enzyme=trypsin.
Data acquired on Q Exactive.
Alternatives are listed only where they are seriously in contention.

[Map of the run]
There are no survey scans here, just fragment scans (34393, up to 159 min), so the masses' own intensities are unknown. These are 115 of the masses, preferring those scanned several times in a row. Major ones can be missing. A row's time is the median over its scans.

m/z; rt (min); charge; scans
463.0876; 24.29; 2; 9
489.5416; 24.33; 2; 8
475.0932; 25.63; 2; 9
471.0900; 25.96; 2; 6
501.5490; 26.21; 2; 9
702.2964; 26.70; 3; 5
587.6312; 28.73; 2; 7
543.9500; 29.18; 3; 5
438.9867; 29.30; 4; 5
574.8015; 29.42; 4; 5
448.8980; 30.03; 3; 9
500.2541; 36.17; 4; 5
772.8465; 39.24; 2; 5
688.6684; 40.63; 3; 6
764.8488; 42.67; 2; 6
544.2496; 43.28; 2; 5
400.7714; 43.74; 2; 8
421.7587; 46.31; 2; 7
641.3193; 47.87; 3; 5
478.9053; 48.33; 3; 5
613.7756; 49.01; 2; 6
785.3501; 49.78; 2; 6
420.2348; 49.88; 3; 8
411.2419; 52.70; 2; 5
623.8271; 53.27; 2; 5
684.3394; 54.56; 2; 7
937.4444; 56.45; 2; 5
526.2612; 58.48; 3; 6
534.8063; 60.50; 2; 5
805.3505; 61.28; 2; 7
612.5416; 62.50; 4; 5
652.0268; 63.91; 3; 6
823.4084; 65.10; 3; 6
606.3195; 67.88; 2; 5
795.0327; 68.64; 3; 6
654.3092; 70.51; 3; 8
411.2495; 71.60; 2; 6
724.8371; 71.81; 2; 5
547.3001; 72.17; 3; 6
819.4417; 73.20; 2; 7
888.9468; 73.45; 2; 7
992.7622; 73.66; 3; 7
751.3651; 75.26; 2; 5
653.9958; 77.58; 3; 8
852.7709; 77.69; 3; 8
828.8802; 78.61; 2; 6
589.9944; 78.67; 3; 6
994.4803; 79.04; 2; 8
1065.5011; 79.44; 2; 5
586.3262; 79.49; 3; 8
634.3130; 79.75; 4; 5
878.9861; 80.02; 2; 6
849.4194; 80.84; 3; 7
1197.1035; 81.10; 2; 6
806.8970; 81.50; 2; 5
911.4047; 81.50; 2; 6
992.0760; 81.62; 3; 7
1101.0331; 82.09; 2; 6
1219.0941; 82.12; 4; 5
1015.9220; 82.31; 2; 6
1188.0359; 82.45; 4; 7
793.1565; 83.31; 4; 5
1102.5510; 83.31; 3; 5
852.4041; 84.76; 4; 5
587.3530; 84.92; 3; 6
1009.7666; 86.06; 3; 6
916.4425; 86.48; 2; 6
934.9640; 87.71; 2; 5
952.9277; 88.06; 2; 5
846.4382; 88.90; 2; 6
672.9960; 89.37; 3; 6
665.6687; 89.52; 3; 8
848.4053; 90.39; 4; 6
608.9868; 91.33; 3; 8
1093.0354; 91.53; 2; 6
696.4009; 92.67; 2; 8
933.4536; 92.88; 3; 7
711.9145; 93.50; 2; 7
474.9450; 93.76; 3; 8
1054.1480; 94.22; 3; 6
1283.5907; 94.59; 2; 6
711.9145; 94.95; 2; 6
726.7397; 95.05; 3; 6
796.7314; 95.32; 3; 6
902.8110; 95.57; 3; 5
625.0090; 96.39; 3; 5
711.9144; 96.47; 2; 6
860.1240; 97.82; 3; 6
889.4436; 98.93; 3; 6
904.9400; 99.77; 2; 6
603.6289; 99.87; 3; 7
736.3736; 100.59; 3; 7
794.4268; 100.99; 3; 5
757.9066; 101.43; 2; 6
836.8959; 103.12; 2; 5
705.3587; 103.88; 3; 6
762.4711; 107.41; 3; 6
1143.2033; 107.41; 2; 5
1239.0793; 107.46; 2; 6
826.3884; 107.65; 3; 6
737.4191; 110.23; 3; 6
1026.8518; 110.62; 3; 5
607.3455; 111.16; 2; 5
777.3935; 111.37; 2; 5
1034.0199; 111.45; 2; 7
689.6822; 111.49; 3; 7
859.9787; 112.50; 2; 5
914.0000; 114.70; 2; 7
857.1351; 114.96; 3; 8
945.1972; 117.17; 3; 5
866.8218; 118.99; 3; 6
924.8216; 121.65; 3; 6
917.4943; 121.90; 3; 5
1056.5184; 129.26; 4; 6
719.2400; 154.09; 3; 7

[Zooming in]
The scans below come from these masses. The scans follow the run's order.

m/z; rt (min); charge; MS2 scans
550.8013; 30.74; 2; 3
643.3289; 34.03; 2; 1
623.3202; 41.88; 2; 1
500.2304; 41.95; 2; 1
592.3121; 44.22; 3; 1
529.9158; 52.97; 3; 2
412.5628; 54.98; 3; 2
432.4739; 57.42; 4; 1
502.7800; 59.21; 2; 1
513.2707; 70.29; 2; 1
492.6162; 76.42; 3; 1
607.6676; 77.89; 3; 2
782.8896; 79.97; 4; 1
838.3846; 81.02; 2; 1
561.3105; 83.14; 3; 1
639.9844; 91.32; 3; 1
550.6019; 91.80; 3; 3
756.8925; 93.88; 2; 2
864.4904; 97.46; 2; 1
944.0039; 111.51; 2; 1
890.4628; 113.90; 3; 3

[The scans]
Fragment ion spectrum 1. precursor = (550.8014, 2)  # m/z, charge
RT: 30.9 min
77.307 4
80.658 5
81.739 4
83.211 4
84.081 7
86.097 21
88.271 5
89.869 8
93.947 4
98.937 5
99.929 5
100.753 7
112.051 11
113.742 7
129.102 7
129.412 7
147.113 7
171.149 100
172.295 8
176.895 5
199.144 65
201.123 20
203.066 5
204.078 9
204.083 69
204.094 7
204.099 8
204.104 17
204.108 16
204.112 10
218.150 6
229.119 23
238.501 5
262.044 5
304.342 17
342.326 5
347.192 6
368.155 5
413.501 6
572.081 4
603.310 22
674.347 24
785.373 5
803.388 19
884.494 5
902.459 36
Best hit: VVVEAGAGAEAK (confidence 0.99)
What each peak is:
77.307 4 ?
80.658 5 ?
81.739 4 ?
83.211 4 ?
84.081 7 imm. K-NH3
86.097 21 ?
88.271 5 ?
89.869 8 ?
93.947 4 ?
98.937 5 ?
99.929 5 ?
100.753 7 ?
112.051 11 ?
113.742 7 ?
129.102 7 y1-H2O
129.412 7 ?
147.113 7 y1
171.149 100 a2
172.295 8 ?
176.895 5 ?
199.144 65 b2
201.123 20 y2-NH3
203.066 5 ?
204.078 9 ?
204.083 69 ?
204.094 7 ?
204.099 8 ?
204.104 17 ?
204.108 16 ?
204.112 10 ?
218.150 6 y2
229.119 23 internal VE
238.501 5 ?
262.044 5 ?
304.342 17 ?
342.326 5 ?
347.192 6 y3
368.155 5 ?
413.501 6 ?
572.081 4 ?
603.310 22 y7
674.347 24 y8
785.373 5 y9-H2O
803.388 19 y9
884.494 5 ?
902.459 36 y10

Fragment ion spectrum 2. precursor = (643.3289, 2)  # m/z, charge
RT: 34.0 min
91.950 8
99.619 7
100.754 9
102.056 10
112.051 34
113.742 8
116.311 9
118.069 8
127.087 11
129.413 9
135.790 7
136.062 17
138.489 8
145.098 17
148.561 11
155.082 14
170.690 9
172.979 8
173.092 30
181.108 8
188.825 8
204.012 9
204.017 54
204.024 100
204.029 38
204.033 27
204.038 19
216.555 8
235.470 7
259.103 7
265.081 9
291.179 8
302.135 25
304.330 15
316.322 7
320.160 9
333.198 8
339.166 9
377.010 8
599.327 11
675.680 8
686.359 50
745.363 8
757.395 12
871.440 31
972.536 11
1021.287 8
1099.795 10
Best hit: TAELNASAAPNAR (confidence 0.99)
What each peak is:
91.950 8 ?
99.619 7 ?
100.754 9 ?
102.056 10 imm. E
112.051 34 ?
113.742 8 ?
116.311 9 ?
118.069 8 ?
127.087 11 ?
129.413 9 ?
135.790 7 ?
136.062 17 ?
138.489 8 ?
145.098 17 a2
148.561 11 ?
155.082 14 b2-H2O
170.690 9 ?
172.979 8 ?
173.092 30 b2
181.108 8 ?
188.825 8 ?
204.012 9 ?
204.017 54 ?
204.024 100 ?
204.029 38 ?
204.033 27 ?
204.038 19 ?
216.555 8 ?
235.470 7 ?
259.103 7 ?
265.081 9 ?
291.179 8 ?
302.135 25 b3
304.330 15 ?
316.322 7 ?
320.160 9 ?
333.198 8 ?
339.166 9 ?
377.010 8 ?
599.327 11 y6
675.680 8 ?
686.359 50 y7
745.363 8 ?
757.395 12 y8
871.440 31 y9
972.536 11 ?
1021.287 8 ?
1099.795 10 ?

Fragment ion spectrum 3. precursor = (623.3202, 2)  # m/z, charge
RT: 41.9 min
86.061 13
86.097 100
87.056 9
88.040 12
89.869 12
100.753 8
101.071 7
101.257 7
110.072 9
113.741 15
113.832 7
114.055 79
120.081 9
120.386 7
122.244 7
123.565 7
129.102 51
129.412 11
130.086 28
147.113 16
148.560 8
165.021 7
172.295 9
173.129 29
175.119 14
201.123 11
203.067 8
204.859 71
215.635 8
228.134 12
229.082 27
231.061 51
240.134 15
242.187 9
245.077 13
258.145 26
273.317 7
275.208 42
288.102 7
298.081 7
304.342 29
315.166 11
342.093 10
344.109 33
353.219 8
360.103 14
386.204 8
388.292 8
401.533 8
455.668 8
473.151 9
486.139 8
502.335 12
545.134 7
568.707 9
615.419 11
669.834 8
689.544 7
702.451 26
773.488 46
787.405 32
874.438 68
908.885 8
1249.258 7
Best hit: [+42.0106]-ADDEASINIKK (confidence 0.99)
What each peak is:
86.061 13 a1
86.097 100 imm. L/I
87.056 9 imm. N
88.040 12 imm. D
89.869 12 ?
100.753 8 ?
101.071 7 ?
101.257 7 ?
110.072 9 ?
113.741 15 ?
113.832 7 ?
114.055 79 b1
120.081 9 ?
120.386 7 ?
122.244 7 ?
123.565 7 ?
129.102 51 y1-H2O
129.412 11 ?
130.086 28 y1-NH3
147.113 16 y1
148.560 8 ?
165.021 7 ?
172.295 9 ?
173.129 29 ?
175.119 14 ?
201.123 11 ?
203.067 8 ?
204.859 71 ?
215.635 8 ?
228.134 12 ?
229.082 27 b2
231.061 51 ?
240.134 15 ?
242.187 9 ?
245.077 13 ?
258.145 26 ?
273.317 7 ?
275.208 42 y2
288.102 7 ?
298.081 7 ?
304.342 29 ?
315.166 11 internal SIN
342.093 10 internal DDE-H2O
344.109 33 b3
353.219 8 ?
360.103 14 internal DDE
386.204 8 internal ASIN
388.292 8 y3
401.533 8 ?
455.668 8 ?
473.151 9 b4
486.139 8 ?
502.335 12 y4
545.134 7 ?
568.707 9 ?
615.419 11 y5
669.834 8 ?
689.544 7 ?
702.451 26 y6
773.488 46 y7
787.405 32 ?
874.438 68 ?
908.885 8 ?
1249.258 7 ?

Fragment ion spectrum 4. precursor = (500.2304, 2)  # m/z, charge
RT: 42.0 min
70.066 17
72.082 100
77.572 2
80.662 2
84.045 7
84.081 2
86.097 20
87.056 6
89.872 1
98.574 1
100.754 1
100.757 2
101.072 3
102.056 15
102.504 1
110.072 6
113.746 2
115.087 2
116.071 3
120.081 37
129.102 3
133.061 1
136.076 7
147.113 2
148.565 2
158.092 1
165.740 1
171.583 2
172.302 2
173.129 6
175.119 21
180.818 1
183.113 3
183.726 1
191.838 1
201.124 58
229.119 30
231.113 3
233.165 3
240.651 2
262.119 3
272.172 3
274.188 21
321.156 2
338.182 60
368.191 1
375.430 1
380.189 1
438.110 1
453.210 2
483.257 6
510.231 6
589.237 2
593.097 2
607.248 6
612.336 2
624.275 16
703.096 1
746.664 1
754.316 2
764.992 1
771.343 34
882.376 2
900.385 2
Best hit: VEFNGDYR (confidence 0.99)
What each peak is:
70.066 17 ?
72.082 100 imm. V
77.572 2 ?
80.662 2 ?
84.045 7 imm. E-H2O
84.081 2 ?
86.097 20 ?
87.056 6 imm. N
89.872 1 ?
98.574 1 ?
100.754 1 ?
100.757 2 ?
101.072 3 ?
102.056 15 imm. E
102.504 1 ?
110.072 6 ?
113.746 2 ?
115.087 2 ?
116.071 3 ?
120.081 37 imm. F
129.102 3 ?
133.061 1 ?
136.076 7 imm. Y
147.113 2 ?
148.565 2 ?
158.092 1 y1-NH3
165.740 1 ?
171.583 2 ?
172.302 2 ?
173.129 6 ?
175.119 21 y1
180.818 1 ?
183.113 3 ?
183.726 1 ?
191.838 1 ?
201.124 58 a2
229.119 30 b2
231.113 3 ?
233.165 3 ?
240.651 2 ?
262.119 3 internal FN
272.172 3 ?
274.188 21 ?
321.156 2 y2-NH3
338.182 60 y2
368.191 1 ?
375.430 1 ?
380.189 1 ?
438.110 1 ?
453.210 2 y3
483.257 6 ?
510.231 6 y4
589.237 2 ?
593.097 2 ?
607.248 6 y5-NH3
612.336 2 ?
624.275 16 y5
703.096 1 ?
746.664 1 ?
754.316 2 y6-NH3
764.992 1 ?
771.343 34 y6
882.376 2 y7-H2O
900.385 2 y7

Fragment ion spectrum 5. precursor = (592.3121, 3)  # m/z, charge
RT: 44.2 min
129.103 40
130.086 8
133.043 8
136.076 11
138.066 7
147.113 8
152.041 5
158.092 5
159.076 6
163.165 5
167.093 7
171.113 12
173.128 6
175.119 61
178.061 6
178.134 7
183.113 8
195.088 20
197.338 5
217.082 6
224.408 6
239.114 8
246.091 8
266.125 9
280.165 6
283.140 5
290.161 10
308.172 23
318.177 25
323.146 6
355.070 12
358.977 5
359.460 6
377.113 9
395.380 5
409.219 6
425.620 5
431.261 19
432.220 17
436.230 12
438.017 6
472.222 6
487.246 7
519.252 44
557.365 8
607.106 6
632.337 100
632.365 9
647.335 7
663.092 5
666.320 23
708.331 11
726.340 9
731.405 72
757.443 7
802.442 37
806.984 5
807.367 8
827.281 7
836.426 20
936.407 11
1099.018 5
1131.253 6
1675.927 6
Best hit: LGHQLATDHAVLSAADR (confidence 0.99)
What each peak is:
129.103 40 ?
130.086 8 ?
133.043 8 ?
136.076 11 ?
138.066 7 ?
147.113 8 ?
152.041 5 ?
158.092 5 y1-NH3
159.076 6 internal SA
163.165 5 ?
167.093 7 internal GH-CO
171.113 12 b2
173.128 6 ?
175.119 61 y1
178.061 6 ?
178.134 7 ?
183.113 8 ?
195.088 20 internal GH
197.338 5 ?
217.082 6 internal TD
224.408 6 ?
239.114 8 ?
246.091 8 ?
266.125 9 internal HQ
280.165 6 ?
283.140 5 ?
290.161 10 b3-H2O
308.172 23 b3
318.177 25 ?
323.146 6 internal GHQ
355.070 12 ?
358.977 5 ?
359.460 6 ?
377.113 9 ?
395.380 5 ?
409.219 6 ?
425.620 5 ?
431.261 19 ?
432.220 17 y4
436.230 12 b4
438.017 6 ?
472.222 6 ?
487.246 7 b9++
519.252 44 y5
557.365 8 ?
607.106 6 ?
632.337 100 y6
632.365 9 ?
647.335 7 ?
663.092 5 ?
666.320 23 ?
708.331 11 ?
726.340 9 ?
731.405 72 y7
757.443 7 ?
802.442 37 y8
806.984 5 ?
807.367 8 ?
827.281 7 ?
836.426 20 b8
936.407 11 ?
1099.018 5 ?
1131.253 6 ?
1675.927 6 ?

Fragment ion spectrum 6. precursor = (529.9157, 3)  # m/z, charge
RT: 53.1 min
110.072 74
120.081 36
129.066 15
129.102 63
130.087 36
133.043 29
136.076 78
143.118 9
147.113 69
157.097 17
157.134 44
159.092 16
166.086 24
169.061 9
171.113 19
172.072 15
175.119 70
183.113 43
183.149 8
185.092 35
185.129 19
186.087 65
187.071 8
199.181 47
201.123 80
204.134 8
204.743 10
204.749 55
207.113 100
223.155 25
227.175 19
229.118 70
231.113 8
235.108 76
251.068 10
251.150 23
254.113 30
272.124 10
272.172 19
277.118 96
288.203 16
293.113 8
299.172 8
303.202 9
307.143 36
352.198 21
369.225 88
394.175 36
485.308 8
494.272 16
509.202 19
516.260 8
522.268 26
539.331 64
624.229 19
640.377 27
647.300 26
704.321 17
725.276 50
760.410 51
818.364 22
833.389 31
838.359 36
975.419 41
Best hit: IDPSSLHLTDDSC[+57.0215]K (confidence 0.99)
What each peak is:
110.072 74 imm. H
120.081 36 ?
129.066 15 ?
129.102 63 y1-H2O
130.087 36 y1-NH3
133.043 29 imm. C(cam)
136.076 78 ?
143.118 9 ?
147.113 69 y1
157.097 17 ?
157.134 44 ?
159.092 16 ?
166.086 24 ?
169.061 9 ?
171.113 19 ?
172.072 15 ?
175.119 70 ?
183.113 43 ?
183.149 8 ?
185.092 35 ?
185.129 19 ?
186.087 65 ?
187.071 8 ?
199.181 47 ?
201.123 80 a2
204.134 8 ?
204.743 10 ?
204.749 55 ?
207.113 100 ?
223.155 25 ?
227.175 19 ?
229.118 70 b2
231.113 8 ?
235.108 76 ?
251.068 10 ?
251.150 23 ?
254.113 30 internal PSS-H2O
272.124 10 internal PSS
272.172 19 ?
277.118 96 ?
288.203 16 ?
293.113 8 ?
299.172 8 ?
303.202 9 ?
307.143 36 y2
352.198 21 internal HLT
369.225 88 ?
394.175 36 y3
485.308 8 ?
494.272 16 ?
509.202 19 y4
516.260 8 ?
522.268 26 internal PSSLH
539.331 64 ?
624.229 19 y5
640.377 27 ?
647.300 26 ?
704.321 17 ?
725.276 50 y6
760.410 51 ?
818.364 22 ?
833.389 31 ?
838.359 36 y7
975.419 41 y8

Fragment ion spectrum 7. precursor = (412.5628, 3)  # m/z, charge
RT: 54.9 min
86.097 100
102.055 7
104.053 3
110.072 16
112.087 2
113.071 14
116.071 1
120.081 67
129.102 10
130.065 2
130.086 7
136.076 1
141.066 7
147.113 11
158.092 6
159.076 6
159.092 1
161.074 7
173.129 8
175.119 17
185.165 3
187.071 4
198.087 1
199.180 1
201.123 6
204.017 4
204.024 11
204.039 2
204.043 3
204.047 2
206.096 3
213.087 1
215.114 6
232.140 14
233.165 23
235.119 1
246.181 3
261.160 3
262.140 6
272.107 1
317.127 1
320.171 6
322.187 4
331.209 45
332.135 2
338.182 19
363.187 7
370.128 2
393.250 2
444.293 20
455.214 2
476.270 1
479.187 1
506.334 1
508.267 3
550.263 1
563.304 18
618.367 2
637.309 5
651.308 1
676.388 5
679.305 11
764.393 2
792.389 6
Best hit: SIHPDELIVGR (confidence 0.99)
What each peak is:
86.097 100 imm. L/I
102.055 7 imm. E
104.053 3 ?
110.072 16 imm. H
112.087 2 imm. R-NH3
113.071 14 ?
116.071 1 ?
120.081 67 ?
129.102 10 ?
130.065 2 ?
130.086 7 ?
136.076 1 ?
141.066 7 ?
147.113 11 ?
158.092 6 y1-NH3
159.076 6 ?
159.092 1 ?
161.074 7 ?
173.129 8 a2
175.119 17 y1
185.165 3 ?
187.071 4 ?
198.087 1 ?
199.180 1 ?
201.123 6 b2
204.017 4 ?
204.024 11 ?
204.039 2 ?
204.043 3 ?
204.047 2 ?
206.096 3 ?
213.087 1 internal PD
215.114 6 y2-NH3
232.140 14 y2
233.165 23 ?
235.119 1 internal HP
246.181 3 ?
261.160 3 ?
262.140 6 ?
272.107 1 ?
317.127 1 ?
320.171 6 b3-H2O
322.187 4 ?
331.209 45 y3
332.135 2 ?
338.182 19 b3
363.187 7 ?
370.128 2 ?
393.250 2 ?
444.293 20 y4
455.214 2 internal PDEL
476.270 1 ?
479.187 1 internal HPDE
506.334 1 ?
508.267 3 ?
550.263 1 b5
563.304 18 ?
618.367 2 ?
637.309 5 ?
651.308 1 a6
676.388 5 ?
679.305 11 b6
764.393 2 a7
792.389 6 b7

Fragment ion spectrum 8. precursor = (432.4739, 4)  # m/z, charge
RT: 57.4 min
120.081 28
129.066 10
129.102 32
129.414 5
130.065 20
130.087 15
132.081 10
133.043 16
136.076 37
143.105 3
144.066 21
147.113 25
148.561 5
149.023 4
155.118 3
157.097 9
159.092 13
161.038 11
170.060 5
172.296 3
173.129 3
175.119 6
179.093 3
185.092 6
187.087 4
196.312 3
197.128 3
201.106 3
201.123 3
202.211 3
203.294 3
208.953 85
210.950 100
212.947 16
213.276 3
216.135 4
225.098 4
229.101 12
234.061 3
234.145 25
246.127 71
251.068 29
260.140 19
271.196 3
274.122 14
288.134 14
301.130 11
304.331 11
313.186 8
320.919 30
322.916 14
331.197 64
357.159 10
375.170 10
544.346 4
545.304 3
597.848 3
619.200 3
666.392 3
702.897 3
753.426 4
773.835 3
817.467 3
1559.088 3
Best hit: C[+57.0215]ITWIYHSHVVPSK (confidence 0.99)
What each peak is:
120.081 28 ?
129.066 10 ?
129.102 32 y1-H2O
129.414 5 ?
130.065 20 ?
130.087 15 y1-NH3
132.081 10 ?
133.043 16 a1
136.076 37 imm. Y
143.105 3 ?
144.066 21 ?
147.113 25 y1
148.561 5 ?
149.023 4 ?
155.118 3 ?
157.097 9 y3-H2O++
159.092 13 imm. W
161.038 11 ?
170.060 5 ?
172.296 3 ?
173.129 3 ?
175.119 6 ?
179.093 3 ?
185.092 6 ?
187.087 4 ?
196.312 3 ?
197.128 3 ?
201.106 3 ?
201.123 3 ?
202.211 3 ?
203.294 3 ?
208.953 85 ?
210.950 100 ?
212.947 16 ?
213.276 3 ?
216.135 4 y2-H2O
225.098 4 ?
229.101 12 ?
234.061 3 ?
234.145 25 y2
246.127 71 a2
251.068 29 ?
260.140 19 ?
271.196 3 ?
274.122 14 b2
288.134 14 ?
301.130 11 ?
304.331 11 ?
313.186 8 y3-H2O
320.919 30 ?
322.916 14 ?
331.197 64 y3
357.159 10 b3-H2O
375.170 10 b3
544.346 4 ?
545.304 3 ?
597.848 3 ?
619.200 3 ?
666.392 3 y6
702.897 3 ?
753.426 4 y7
773.835 3 ?
817.467 3 ?
1559.088 3 ?

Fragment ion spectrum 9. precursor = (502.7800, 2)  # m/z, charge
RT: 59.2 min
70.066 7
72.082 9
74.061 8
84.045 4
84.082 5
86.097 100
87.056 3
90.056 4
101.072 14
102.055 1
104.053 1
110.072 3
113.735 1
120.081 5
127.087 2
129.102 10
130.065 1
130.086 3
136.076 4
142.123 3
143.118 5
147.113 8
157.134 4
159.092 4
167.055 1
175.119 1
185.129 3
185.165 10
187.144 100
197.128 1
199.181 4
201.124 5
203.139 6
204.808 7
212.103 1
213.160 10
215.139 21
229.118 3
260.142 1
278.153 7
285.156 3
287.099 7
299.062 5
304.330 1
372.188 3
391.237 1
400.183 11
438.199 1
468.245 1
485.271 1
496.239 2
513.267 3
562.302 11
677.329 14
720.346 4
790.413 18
Best hit: unidentified

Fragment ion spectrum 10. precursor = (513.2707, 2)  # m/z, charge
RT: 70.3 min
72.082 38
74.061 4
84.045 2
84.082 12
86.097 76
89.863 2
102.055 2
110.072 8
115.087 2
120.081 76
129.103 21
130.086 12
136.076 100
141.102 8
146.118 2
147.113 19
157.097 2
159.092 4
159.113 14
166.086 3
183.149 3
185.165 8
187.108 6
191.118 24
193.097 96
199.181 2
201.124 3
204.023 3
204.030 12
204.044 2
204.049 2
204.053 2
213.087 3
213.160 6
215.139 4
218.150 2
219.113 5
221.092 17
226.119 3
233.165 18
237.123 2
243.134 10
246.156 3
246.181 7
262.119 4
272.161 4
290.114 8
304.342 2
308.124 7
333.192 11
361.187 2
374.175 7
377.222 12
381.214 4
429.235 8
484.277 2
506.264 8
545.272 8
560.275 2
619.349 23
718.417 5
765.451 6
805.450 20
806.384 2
Best hit: GYSVLEMVK (confidence 0.99)
What each peak is:
72.082 38 imm. V
74.061 4 ?
84.045 2 imm. E-H2O
84.082 12 imm. K-NH3
86.097 76 imm. L/I
89.863 2 ?
102.055 2 imm. E
110.072 8 ?
115.087 2 ?
120.081 76 ?
129.103 21 y1-H2O
130.086 12 y1-NH3
136.076 100 imm. Y
141.102 8 ?
146.118 2 ?
147.113 19 y1
157.097 2 ?
159.092 4 ?
159.113 14 internal SV-CO
166.086 3 ?
183.149 3 ?
185.165 8 internal VL-CO
187.108 6 internal SV
191.118 24 ?
193.097 96 a2
199.181 2 ?
201.124 3 ?
204.023 3 ?
204.030 12 ?
204.044 2 ?
204.049 2 ?
204.053 2 ?
213.087 3 ?
213.160 6 internal VL
215.139 4 internal LE-CO
218.150 2 ?
219.113 5 ?
221.092 17 b2
226.119 3 ?
233.165 18 ?
237.123 2 ?
243.134 10 internal LE
246.156 3 ?
246.181 7 y2
262.119 4 ?
272.161 4 ?
290.114 8 b3-H2O
304.342 2 ?
308.124 7 b3
333.192 11 ?
361.187 2 ?
374.175 7 internal LEM
377.222 12 y3
381.214 4 ?
429.235 8 internal SVLE
484.277 2 ?
506.264 8 y4
545.272 8 ?
560.275 2 ?
619.349 23 y5
718.417 5 y6
765.451 6 ?
805.450 20 y7
806.384 2 ?

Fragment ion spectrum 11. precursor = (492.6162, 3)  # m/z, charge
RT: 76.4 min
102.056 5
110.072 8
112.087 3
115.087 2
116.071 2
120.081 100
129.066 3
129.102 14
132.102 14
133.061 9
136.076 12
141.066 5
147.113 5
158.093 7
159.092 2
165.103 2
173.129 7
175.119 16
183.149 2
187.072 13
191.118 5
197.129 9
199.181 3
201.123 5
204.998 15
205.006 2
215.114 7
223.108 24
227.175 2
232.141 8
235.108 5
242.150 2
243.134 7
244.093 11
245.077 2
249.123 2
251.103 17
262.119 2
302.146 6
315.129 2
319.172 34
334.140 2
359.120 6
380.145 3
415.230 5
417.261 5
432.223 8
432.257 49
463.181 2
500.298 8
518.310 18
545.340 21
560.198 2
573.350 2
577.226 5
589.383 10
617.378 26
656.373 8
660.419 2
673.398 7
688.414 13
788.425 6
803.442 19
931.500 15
Best hit: RFLTVADQLLSGR (confidence 0.99)
What each peak is:
102.056 5 ?
110.072 8 ?
112.087 3 imm. R-NH3
115.087 2 ?
116.071 2 ?
120.081 100 imm. F
129.066 3 ?
129.102 14 ?
132.102 14 ?
133.061 9 ?
136.076 12 ?
141.066 5 ?
147.113 5 ?
158.093 7 y1-NH3
159.092 2 ?
165.103 2 ?
173.129 7 internal TV-CO
175.119 16 y1
183.149 2 ?
187.072 13 internal AD
191.118 5 ?
197.129 9 ?
199.181 3 internal LL-CO
201.123 5 internal TV
204.998 15 ?
205.006 2 ?
215.114 7 y2-NH3
223.108 24 ?
227.175 2 internal LL
232.141 8 y2
235.108 5 ?
242.150 2 internal QL
243.134 7 ?
244.093 11 internal DQ
245.077 2 ?
249.123 2 ?
251.103 17 ?
262.119 2 ?
302.146 6 y3-NH3
315.129 2 internal ADQ
319.172 34 y3
334.140 2 ?
359.120 6 ?
380.145 3 ?
415.230 5 y4-NH3
417.261 5 b3
432.223 8 ?
432.257 49 y4
463.181 2 ?
500.298 8 b4-H2O
518.310 18 b4
545.340 21 y5
560.198 2 ?
573.350 2 ?
577.226 5 ?
589.383 10 a5
617.378 26 b5
656.373 8 y6-NH3
660.419 2 a6
673.398 7 y6
688.414 13 b6
788.425 6 y7
803.442 19 b7
931.500 15 b8

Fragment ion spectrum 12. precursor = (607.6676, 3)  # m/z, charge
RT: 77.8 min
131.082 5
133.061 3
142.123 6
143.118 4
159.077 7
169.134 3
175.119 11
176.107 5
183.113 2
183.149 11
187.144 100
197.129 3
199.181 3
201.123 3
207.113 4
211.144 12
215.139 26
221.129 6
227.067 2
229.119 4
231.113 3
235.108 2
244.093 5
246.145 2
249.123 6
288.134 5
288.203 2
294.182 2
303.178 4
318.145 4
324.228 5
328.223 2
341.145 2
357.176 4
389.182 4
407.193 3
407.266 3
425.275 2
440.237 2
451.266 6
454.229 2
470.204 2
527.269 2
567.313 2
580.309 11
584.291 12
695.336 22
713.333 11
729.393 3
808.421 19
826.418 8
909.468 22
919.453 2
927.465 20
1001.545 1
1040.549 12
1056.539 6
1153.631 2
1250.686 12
Best hit: TILDQPLLTLEGSHQR (confidence 0.99)
What each peak is:
131.082 5 ?
133.061 3 ?
142.123 6 ?
143.118 4 ?
159.077 7 ?
169.134 3 ?
175.119 11 y1
176.107 5 ?
183.113 2 ?
183.149 11 internal PL-CO
187.144 100 a2
197.129 3 b2-H2O
199.181 3 ?
201.123 3 internal LD-CO
207.113 4 ?
211.144 12 internal PL
215.139 26 b2
221.129 6 ?
227.067 2 ?
229.119 4 internal LD
231.113 3 ?
235.108 2 ?
244.093 5 internal DQ
246.145 2 ?
249.123 6 ?
288.134 5 ?
288.203 2 ?
294.182 2 ?
303.178 4 y2
318.145 4 ?
324.228 5 internal PLL
328.223 2 b3
341.145 2 internal DQP
357.176 4 internal LDQ
389.182 4 ?
407.193 3 ?
407.266 3 ?
425.275 2 internal PLLT
440.237 2 y3
451.266 6 ?
454.229 2 internal LDQP
470.204 2 ?
527.269 2 y4
567.313 2 ?
580.309 11 ?
584.291 12 y5
695.336 22 ?
713.333 11 y6
729.393 3 ?
808.421 19 ?
826.418 8 y7
909.468 22 ?
919.453 2 ?
927.465 20 y8
1001.545 1 ?
1040.549 12 y9
1056.539 6 ?
1153.631 2 y10
1250.686 12 y11

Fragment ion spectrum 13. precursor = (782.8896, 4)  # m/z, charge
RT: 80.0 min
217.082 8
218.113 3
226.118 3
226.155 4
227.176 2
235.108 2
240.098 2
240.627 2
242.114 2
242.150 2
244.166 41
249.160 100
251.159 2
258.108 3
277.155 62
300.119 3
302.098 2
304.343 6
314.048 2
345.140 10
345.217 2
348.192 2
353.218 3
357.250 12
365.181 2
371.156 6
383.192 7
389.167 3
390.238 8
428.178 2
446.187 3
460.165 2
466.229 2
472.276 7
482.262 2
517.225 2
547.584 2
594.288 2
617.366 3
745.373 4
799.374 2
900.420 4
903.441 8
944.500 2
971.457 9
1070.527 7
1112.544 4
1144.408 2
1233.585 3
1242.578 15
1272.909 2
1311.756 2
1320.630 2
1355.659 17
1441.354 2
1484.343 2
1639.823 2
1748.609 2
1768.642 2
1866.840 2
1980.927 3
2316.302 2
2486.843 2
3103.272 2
Best hit: YLIATSEQPIAALHRDEWMSASADDLPK (confidence 0.90)
What each peak is:
217.082 8 internal SE
218.113 3 ?
226.118 3 internal QP
226.155 4 y2-H2O
227.176 2 internal LI
235.108 2 ?
240.098 2 internal EQ-H2O
240.627 2 ?
242.114 2 ?
242.150 2 ?
244.166 41 y2
249.160 100 a2
251.159 2 ?
258.108 3 internal EQ
277.155 62 b2
300.119 3 ?
302.098 2 internal ADD
304.343 6 ?
314.048 2 ?
345.140 10 internal SEQ
345.217 2 ?
348.192 2 ?
353.218 3 internal PIAA
357.250 12 y3
365.181 2 ?
371.156 6 ?
383.192 7 ?
389.167 3 internal ATSE
390.238 8 b3
428.178 2 ?
446.187 3 internal TSEQ
460.165 2 ?
466.229 2 ?
472.276 7 y4
482.262 2 ?
517.225 2 ?
547.584 2 ?
594.288 2 ?
617.366 3 ?
745.373 4 y7
799.374 2 ?
900.420 4 ?
903.441 8 y9
944.500 2 ?
971.457 9 y17++
1070.527 7 ?
1112.544 4 ?
1144.408 2 ?
1233.585 3 ?
1242.578 15 ?
1272.909 2 ?
1311.756 2 ?
1320.630 2 b24-NH3++
1355.659 17 ?
1441.354 2 ?
1484.343 2 ?
1639.823 2 ?
1748.609 2 ?
1768.642 2 ?
1866.840 2 ?
1980.927 3 ?
2316.302 2 ?
2486.843 2 ?
3103.272 2 ?

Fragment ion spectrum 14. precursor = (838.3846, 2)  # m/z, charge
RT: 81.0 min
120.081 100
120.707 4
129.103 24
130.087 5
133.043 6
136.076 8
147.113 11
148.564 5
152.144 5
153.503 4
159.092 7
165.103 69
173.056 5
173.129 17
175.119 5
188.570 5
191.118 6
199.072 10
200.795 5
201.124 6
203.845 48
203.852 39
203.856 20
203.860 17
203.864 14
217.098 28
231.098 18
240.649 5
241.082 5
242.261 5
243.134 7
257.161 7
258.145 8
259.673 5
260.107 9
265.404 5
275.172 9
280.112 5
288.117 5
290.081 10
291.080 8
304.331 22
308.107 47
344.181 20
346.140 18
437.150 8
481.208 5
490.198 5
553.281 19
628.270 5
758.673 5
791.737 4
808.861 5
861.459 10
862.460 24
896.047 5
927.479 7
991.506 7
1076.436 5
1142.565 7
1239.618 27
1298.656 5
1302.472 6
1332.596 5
Best hit: FC[+57.0215]EPSQGFAVFMQK (confidence 0.99)
What each peak is:
120.081 100 imm. F
120.707 4 ?
129.103 24 y1-H2O
130.087 5 y1-NH3
133.043 6 imm. C(cam)
136.076 8 ?
147.113 11 y1
148.564 5 ?
152.144 5 ?
153.503 4 ?
159.092 7 ?
165.103 69 ?
173.056 5 ?
173.129 17 ?
175.119 5 ?
188.570 5 ?
191.118 6 ?
199.072 10 ?
200.795 5 ?
201.124 6 ?
203.845 48 ?
203.852 39 ?
203.856 20 ?
203.860 17 ?
203.864 14 ?
217.098 28 ?
231.098 18 ?
240.649 5 ?
241.082 5 ?
242.261 5 ?
243.134 7 ?
257.161 7 y2-H2O
258.145 8 y2-NH3
259.673 5 ?
260.107 9 ?
265.404 5 ?
275.172 9 y2
280.112 5 a2
288.117 5 ?
290.081 10 ?
291.080 8 ?
304.331 22 ?
308.107 47 b2
344.181 20 ?
346.140 18 ?
437.150 8 b3
481.208 5 ?
490.198 5 ?
553.281 19 y4
628.270 5 ?
758.673 5 ?
791.737 4 ?
808.861 5 ?
861.459 10 ?
862.460 24 ?
896.047 5 ?
927.479 7 y8
991.506 7 ?
1076.436 5 ?
1142.565 7 y10
1239.618 27 y11
1298.656 5 ?
1302.472 6 ?
1332.596 5 ?

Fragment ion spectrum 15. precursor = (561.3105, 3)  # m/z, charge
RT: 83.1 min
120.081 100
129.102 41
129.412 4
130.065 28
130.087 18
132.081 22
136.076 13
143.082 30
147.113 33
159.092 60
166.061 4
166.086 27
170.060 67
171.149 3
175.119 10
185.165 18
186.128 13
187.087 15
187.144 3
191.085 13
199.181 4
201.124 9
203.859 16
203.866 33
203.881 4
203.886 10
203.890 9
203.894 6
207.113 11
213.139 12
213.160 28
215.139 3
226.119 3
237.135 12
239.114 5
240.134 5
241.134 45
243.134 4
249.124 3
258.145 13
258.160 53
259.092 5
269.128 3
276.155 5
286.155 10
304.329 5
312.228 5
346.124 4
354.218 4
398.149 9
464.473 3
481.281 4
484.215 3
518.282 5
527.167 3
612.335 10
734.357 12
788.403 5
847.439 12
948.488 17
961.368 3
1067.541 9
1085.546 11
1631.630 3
Best hit: WVLVVHTISEELEK (confidence 0.99)
What each peak is:
120.081 100 ?
129.102 41 y1-H2O
129.412 4 ?
130.065 28 ?
130.087 18 y1-NH3
132.081 22 ?
136.076 13 ?
143.082 30 ?
147.113 33 y1
159.092 60 imm. W
166.061 4 ?
166.086 27 ?
170.060 67 ?
171.149 3 ?
175.119 10 ?
185.165 18 ?
186.128 13 ?
187.087 15 ?
187.144 3 ?
191.085 13 ?
199.181 4 ?
201.124 9 ?
203.859 16 ?
203.866 33 ?
203.881 4 ?
203.886 10 ?
203.890 9 ?
203.894 6 ?
207.113 11 ?
213.139 12 ?
213.160 28 ?
215.139 3 ?
226.119 3 ?
237.135 12 ?
239.114 5 ?
240.134 5 ?
241.134 45 ?
243.134 4 ?
249.124 3 ?
258.145 13 y2-H2O
258.160 53 a2
259.092 5 ?
269.128 3 ?
276.155 5 y2
286.155 10 b2
304.329 5 ?
312.228 5 internal VLV
346.124 4 internal SEE
354.218 4 ?
398.149 9 ?
464.473 3 ?
481.281 4 ?
484.215 3 ?
518.282 5 y4
527.167 3 ?
612.335 10 ?
734.357 12 y6
788.403 5 ?
847.439 12 y7
948.488 17 y8
961.368 3 ?
1067.541 9 y9-H2O
1085.546 11 y9
1631.630 3 ?

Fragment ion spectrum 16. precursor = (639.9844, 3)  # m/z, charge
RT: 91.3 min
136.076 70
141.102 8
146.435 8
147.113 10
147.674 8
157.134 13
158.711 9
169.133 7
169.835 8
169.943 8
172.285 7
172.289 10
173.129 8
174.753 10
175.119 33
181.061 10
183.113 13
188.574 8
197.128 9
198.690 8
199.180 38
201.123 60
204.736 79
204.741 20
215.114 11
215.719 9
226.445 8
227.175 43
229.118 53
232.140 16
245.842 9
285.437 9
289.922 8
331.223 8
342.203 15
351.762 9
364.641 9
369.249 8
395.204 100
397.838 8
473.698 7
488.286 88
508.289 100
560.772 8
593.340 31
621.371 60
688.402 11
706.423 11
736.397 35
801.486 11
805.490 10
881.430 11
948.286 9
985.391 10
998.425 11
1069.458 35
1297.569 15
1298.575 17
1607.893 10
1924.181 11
Best hit: LDLMDHGTDALDILYGR (confidence 0.99)
What each peak is:
136.076 70 imm. Y
141.102 8 ?
146.435 8 ?
147.113 10 ?
147.674 8 ?
157.134 13 ?
158.711 9 ?
169.133 7 ?
169.835 8 ?
169.943 8 ?
172.285 7 ?
172.289 10 ?
173.129 8 ?
174.753 10 ?
175.119 33 y1
181.061 10 ?
183.113 13 ?
188.574 8 ?
197.128 9 ?
198.690 8 ?
199.180 38 internal IL-CO
201.123 60 a2
204.736 79 ?
204.741 20 ?
215.114 11 y2-NH3
215.719 9 ?
226.445 8 ?
227.175 43 internal IL
229.118 53 b2
232.140 16 y2
245.842 9 ?
285.437 9 ?
289.922 8 ?
331.223 8 ?
342.203 15 b3
351.762 9 ?
364.641 9 ?
369.249 8 ?
395.204 100 y3
397.838 8 ?
473.698 7 ?
488.286 88 ?
508.289 100 y4
560.772 8 ?
593.340 31 ?
621.371 60 y5
688.402 11 ?
706.423 11 ?
736.397 35 y6
801.486 11 ?
805.490 10 ?
881.430 11 ?
948.286 9 ?
985.391 10 ?
998.425 11 b9
1069.458 35 b10
1297.569 15 b12
1298.575 17 b12 iso1
1607.893 10 ?
1924.181 11 ?

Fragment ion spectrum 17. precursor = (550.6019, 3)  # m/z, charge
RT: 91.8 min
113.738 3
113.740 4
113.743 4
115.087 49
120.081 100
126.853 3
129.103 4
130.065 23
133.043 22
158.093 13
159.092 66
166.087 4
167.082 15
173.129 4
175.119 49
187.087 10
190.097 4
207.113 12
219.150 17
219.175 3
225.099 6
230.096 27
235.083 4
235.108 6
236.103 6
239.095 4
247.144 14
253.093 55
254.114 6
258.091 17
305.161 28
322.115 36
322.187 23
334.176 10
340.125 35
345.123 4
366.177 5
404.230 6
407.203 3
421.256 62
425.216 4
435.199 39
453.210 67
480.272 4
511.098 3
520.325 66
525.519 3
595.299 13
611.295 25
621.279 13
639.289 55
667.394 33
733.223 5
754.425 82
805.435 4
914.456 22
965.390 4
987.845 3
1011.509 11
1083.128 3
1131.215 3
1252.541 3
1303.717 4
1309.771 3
Best hit: DHSLWPC[+57.0215]SFVVFR (confidence 0.99)
What each peak is:
113.738 3 ?
113.740 4 ?
113.743 4 ?
115.087 49 ?
120.081 100 imm. F
126.853 3 ?
129.103 4 ?
130.065 23 ?
133.043 22 imm. C(cam)
158.093 13 y1-NH3
159.092 66 imm. W
166.087 4 ?
167.082 15 ?
173.129 4 ?
175.119 49 y1
187.087 10 ?
190.097 4 ?
207.113 12 internal SF-CO
219.150 17 internal FV-CO
219.175 3 ?
225.099 6 a2
230.096 27 internal PC[+57.0215]-CO
235.083 4 b2-H2O
235.108 6 internal SF
236.103 6 ?
239.095 4 ?
247.144 14 internal FV
253.093 55 b2
254.114 6 ?
258.091 17 internal PC[+57.0215]
305.161 28 y2-NH3
322.115 36 b3-H2O
322.187 23 y2
334.176 10 internal SFV
340.125 35 b3
345.123 4 internal PC[+57.0215]S
366.177 5 ?
404.230 6 y3-NH3
407.203 3 ?
421.256 62 y3
425.216 4 a4
435.199 39 b4-H2O
453.210 67 b4
480.272 4 ?
511.098 3 ?
520.325 66 y4
525.519 3 ?
595.299 13 ?
611.295 25 a5
621.279 13 b5-H2O
639.289 55 b5
667.394 33 y5
733.223 5 ?
754.425 82 y6
805.435 4 ?
914.456 22 y7
965.390 4 b8-H2O
987.845 3 ?
1011.509 11 y8
1083.128 3 ?
1131.215 3 ?
1252.541 3 ?
1303.717 4 ?
1309.771 3 ?

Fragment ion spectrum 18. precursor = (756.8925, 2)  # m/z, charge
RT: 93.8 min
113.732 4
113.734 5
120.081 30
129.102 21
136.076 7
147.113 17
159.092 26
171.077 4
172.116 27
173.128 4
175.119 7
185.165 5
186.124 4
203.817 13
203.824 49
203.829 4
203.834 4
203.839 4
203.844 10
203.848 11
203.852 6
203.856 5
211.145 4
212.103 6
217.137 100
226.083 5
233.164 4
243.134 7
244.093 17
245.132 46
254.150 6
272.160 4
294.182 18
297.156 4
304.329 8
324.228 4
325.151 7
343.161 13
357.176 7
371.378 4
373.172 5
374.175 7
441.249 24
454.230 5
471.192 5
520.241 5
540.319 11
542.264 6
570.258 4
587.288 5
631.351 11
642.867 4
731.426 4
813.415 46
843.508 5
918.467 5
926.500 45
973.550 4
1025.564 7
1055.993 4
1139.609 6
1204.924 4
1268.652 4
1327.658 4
Best hit: MLENVLGTDVFFK (confidence 0.99)
What each peak is:
113.732 4 ?
113.734 5 ?
120.081 30 imm. F
129.102 21 y1-H2O
136.076 7 ?
147.113 17 y1
159.092 26 ?
171.077 4 ?
172.116 27 ?
173.128 4 ?
175.119 7 ?
185.165 5 ?
186.124 4 ?
203.817 13 ?
203.824 49 ?
203.829 4 ?
203.834 4 ?
203.839 4 ?
203.844 10 ?
203.848 11 ?
203.852 6 ?
203.856 5 ?
211.145 4 ?
212.103 6 ?
217.137 100 a2
226.083 5 internal EN-H2O
233.164 4 ?
243.134 7 internal LE
244.093 17 internal EN
245.132 46 b2
254.150 6 internal LGT-H2O
272.160 4 internal LGT
294.182 18 y2
297.156 4 ?
304.329 8 ?
324.228 4 ?
325.151 7 internal ENV-H2O
343.161 13 internal ENV
357.176 7 internal LEN
371.378 4 ?
373.172 5 internal GTDV
374.175 7 b3
441.249 24 y3
454.230 5 ?
471.192 5 b4-NH3
520.241 5 ?
540.319 11 y4
542.264 6 ?
570.258 4 b5-NH3
587.288 5 b5
631.351 11 ?
642.867 4 ?
731.426 4 ?
813.415 46 y7
843.508 5 ?
918.467 5 ?
926.500 45 y8
973.550 4 ?
1025.564 7 y9
1055.993 4 ?
1139.609 6 y10
1204.924 4 ?
1268.652 4 y11
1327.658 4 ?

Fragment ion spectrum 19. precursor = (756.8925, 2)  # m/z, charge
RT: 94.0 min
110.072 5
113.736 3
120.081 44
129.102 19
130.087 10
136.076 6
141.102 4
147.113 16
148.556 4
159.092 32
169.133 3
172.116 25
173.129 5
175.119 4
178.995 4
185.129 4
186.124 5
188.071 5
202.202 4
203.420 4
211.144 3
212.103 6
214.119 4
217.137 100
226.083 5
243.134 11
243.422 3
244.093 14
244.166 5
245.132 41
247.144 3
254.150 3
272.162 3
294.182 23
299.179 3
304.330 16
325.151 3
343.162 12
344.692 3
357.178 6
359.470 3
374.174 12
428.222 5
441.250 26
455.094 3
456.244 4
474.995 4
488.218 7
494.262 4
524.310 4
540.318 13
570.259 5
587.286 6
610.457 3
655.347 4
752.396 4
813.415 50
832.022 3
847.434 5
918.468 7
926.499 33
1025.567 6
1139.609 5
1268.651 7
The same precursor as scan 18 and at about the same time. Shared peaks include that scan's y2, y3, y4, y7, y8, y9, y10 and y11.
Best hit: MLENVLGTDVFFK (confidence 0.99)
What each peak is:
110.072 5 ?
113.736 3 ?
120.081 44 imm. F
129.102 19 y1-H2O
130.087 10 y1-NH3
136.076 6 ?
141.102 4 ?
147.113 16 y1
148.556 4 ?
159.092 32 ?
169.133 3 ?
172.116 25 ?
173.129 5 ?
175.119 4 ?
178.995 4 ?
185.129 4 ?
186.124 5 internal NV-CO
188.071 5 ?
202.202 4 ?
203.420 4 ?
211.144 3 ?
212.103 6 ?
214.119 4 internal NV
217.137 100 a2
226.083 5 internal EN-H2O
243.134 11 internal LE
243.422 3 ?
244.093 14 internal EN
244.166 5 ?
245.132 41 b2
247.144 3 internal VF
254.150 3 internal LGT-H2O
272.162 3 internal LGT
294.182 23 y2
299.179 3 ?
304.330 16 ?
325.151 3 internal ENV-H2O
343.162 12 internal ENV
344.692 3 ?
357.178 6 internal LEN
359.470 3 ?
374.174 12 b3
428.222 5 ?
441.250 26 y3
455.094 3 ?
456.244 4 internal LENV
474.995 4 ?
488.218 7 b4
494.262 4 ?
524.310 4 ?
540.318 13 y4
570.259 5 b5-NH3
587.286 6 b5
610.457 3 ?
655.347 4 y5
752.396 4 ?
813.415 50 y7
832.022 3 ?
847.434 5 ?
918.468 7 ?
926.499 33 y8
1025.567 6 y9
1139.609 5 y10
1268.651 7 y11

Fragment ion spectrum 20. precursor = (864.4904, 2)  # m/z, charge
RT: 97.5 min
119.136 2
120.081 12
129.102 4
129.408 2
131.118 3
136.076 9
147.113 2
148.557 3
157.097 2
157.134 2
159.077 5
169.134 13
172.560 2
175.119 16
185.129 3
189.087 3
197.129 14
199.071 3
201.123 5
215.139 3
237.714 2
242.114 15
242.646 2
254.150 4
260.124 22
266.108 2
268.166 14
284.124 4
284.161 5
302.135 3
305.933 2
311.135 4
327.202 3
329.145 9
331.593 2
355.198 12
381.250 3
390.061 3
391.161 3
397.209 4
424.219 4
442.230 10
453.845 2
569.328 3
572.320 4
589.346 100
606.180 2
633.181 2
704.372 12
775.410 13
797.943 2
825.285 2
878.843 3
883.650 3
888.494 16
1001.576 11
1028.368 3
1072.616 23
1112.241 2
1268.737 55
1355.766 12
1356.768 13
Best hit: TGTLSPVALLADPAFVR (confidence 0.99)
What each peak is:
119.136 2 ?
120.081 12 imm. F
129.102 4 ?
129.408 2 ?
131.118 3 ?
136.076 9 ?
147.113 2 ?
148.557 3 ?
157.097 2 ?
157.134 2 internal AL-CO
159.077 5 b2
169.134 13 internal PV-CO
172.560 2 ?
175.119 16 y1
185.129 3 internal AL
189.087 3 ?
197.129 14 internal PV
199.071 3 ?
201.123 5 internal LS
215.139 3 internal TL
237.714 2 ?
242.114 15 b3-H2O
242.646 2 ?
254.150 4 ?
260.124 22 b3
266.108 2 ?
268.166 14 internal PVA
284.124 4 internal ADP
284.161 5 internal SPV
302.135 3 ?
305.933 2 ?
311.135 4 ?
327.202 3 ?
329.145 9 ?
331.593 2 ?
355.198 12 b4-H2O
381.250 3 internal PVAL
390.061 3 ?
391.161 3 ?
397.209 4 internal LADP
424.219 4 ?
442.230 10 b5-H2O
453.845 2 ?
569.328 3 ?
572.320 4 y5-NH3
589.346 100 y5
606.180 2 ?
633.181 2 ?
704.372 12 y6
775.410 13 y7
797.943 2 ?
825.285 2 ?
878.843 3 ?
883.650 3 ?
888.494 16 y8
1001.576 11 y9
1028.368 3 ?
1072.616 23 y10
1112.241 2 ?
1268.737 55 y12
1355.766 12 y13
1356.768 13 y13 iso1

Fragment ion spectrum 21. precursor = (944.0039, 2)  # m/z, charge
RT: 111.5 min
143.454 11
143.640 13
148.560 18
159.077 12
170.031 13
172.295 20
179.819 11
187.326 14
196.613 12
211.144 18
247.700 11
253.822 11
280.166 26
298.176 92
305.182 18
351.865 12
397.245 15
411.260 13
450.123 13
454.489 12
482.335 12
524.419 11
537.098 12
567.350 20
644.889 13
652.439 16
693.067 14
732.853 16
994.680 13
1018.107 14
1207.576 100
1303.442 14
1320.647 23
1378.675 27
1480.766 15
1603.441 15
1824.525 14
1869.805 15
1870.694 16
Best hit: LPSLVGLPDSLDMMLTGK (confidence 0.90)
What each peak is:
143.454 11 ?
143.640 13 ?
148.560 18 ?
159.077 12 internal TG
170.031 13 ?
172.295 20 ?
179.819 11 ?
187.326 14 ?
196.613 12 ?
211.144 18 b2
247.700 11 ?
253.822 11 ?
280.166 26 b3-H2O
298.176 92 b3
305.182 18 y3
351.865 12 ?
397.245 15 internal PSLV
411.260 13 b4
450.123 13 ?
454.489 12 ?
482.335 12 ?
524.419 11 ?
537.098 12 ?
567.350 20 b6
644.889 13 ?
652.439 16 ?
693.067 14 ?
732.853 16 ?
994.680 13 ?
1018.107 14 ?
1207.576 100 y11
1303.442 14 ?
1320.647 23 y12
1378.675 27 ?
1480.766 15 ?
1603.441 15 ?
1824.525 14 ?
1869.805 15 ?
1870.694 16 ?

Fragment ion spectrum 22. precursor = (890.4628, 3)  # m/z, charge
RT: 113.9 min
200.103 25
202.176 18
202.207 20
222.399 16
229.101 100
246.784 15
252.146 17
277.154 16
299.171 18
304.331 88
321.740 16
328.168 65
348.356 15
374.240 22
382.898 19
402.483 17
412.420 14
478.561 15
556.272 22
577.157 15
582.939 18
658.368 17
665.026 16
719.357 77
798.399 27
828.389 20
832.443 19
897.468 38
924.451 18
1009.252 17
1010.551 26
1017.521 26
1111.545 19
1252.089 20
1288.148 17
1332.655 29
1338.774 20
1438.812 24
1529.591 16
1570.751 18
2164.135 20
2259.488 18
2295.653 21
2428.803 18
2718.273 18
Best hit: AQEQVLEVLPMVSEVNAISEELNK (confidence 0.90)
What each peak is:
200.103 25 b2
202.176 18 ?
202.207 20 ?
222.399 16 ?
229.101 100 ?
246.784 15 ?
252.146 17 y4++
277.154 16 ?
299.171 18 internal NAI
304.331 88 ?
321.740 16 ?
328.168 65 internal PMV
348.356 15 ?
374.240 22 y3
382.898 19 ?
402.483 17 ?
412.420 14 ?
478.561 15 ?
556.272 22 b5
577.157 15 ?
582.939 18 ?
658.368 17 ?
665.026 16 ?
719.357 77 y6
798.399 27 b7
828.389 20 ?
832.443 19 y7
897.468 38 b8
924.451 18 ?
1009.252 17 ?
1010.551 26 b9
1017.521 26 y9
1111.545 19 ?
1252.089 20 ?
1288.148 17 ?
1332.655 29 y12
1338.774 20 ?
1438.812 24 ?
1529.591 16 ?
1570.751 18 ?
2164.135 20 ?
2259.488 18 ?
2295.653 21 ?
2428.803 18 ?
2718.273 18 ?

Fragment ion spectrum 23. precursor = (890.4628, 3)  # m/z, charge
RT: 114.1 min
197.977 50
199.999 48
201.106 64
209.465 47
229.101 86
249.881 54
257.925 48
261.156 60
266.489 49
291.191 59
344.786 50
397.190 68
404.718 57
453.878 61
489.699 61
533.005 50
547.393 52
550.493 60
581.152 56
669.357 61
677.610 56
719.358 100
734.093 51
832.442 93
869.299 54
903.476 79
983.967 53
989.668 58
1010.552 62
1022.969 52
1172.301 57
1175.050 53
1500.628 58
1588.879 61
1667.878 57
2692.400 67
The same precursor as scan 22 and at about the same time. Shared peaks include scan 22's b9, y6 and y7.
Best hit: AQEQVLEVLPMVSEVNAISEELNK (confidence 0.90)
What each peak is:
197.977 50 ?
199.999 48 ?
201.106 64 ?
209.465 47 ?
229.101 86 ?
249.881 54 ?
257.925 48 ?
261.156 60 y2
266.489 49 ?
291.191 59 ?
344.786 50 ?
397.190 68 ?
404.718 57 ?
453.878 61 ?
489.699 61 ?
533.005 50 ?
547.393 52 ?
550.493 60 ?
581.152 56 ?
669.357 61 b6
677.610 56 ?
719.358 100 y6
734.093 51 ?
832.442 93 y7
869.299 54 ?
903.476 79 y8
983.967 53 ?
989.668 58 ?
1010.552 62 b9
1022.969 52 ?
1172.301 57 ?
1175.050 53 ?
1500.628 58 ?
1588.879 61 ?
1667.878 57 ?
2692.400 67 ?

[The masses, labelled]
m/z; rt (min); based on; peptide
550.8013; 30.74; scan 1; VVVEAGAGAEAK
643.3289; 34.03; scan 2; TAELNASAAPNAR
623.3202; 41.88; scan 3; [+42.0106]-ADDEASINIKK
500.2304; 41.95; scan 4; VEFNGDYR
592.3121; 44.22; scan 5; LGHQLATDHAVLSAADR
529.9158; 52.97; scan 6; IDPSSLHLTDDSC[+57.0215]K
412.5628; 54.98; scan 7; SIHPDELIVGR
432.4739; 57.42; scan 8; C[+57.0215]ITWIYHSHVVPSK
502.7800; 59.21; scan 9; unknown
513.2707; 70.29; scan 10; GYSVLEMVK
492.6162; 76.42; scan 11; RFLTVADQLLSGR
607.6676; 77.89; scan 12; TILDQPLLTLEGSHQR
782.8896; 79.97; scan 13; YLIATSEQPIAALHRDEWMSASADDLPK
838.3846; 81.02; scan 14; FC[+57.0215]EPSQGFAVFMQK
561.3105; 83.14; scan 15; WVLVVHTISEELEK
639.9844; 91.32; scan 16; LDLMDHGTDALDILYGR
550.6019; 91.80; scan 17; DHSLWPC[+57.0215]SFVVFR
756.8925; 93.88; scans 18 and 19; MLENVLGTDVFFK
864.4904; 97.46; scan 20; TGTLSPVALLADPAFVR
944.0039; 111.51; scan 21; LPSLVGLPDSLDMMLTGK
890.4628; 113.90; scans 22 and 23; AQEQVLEVLPMVSEVNAISEELNK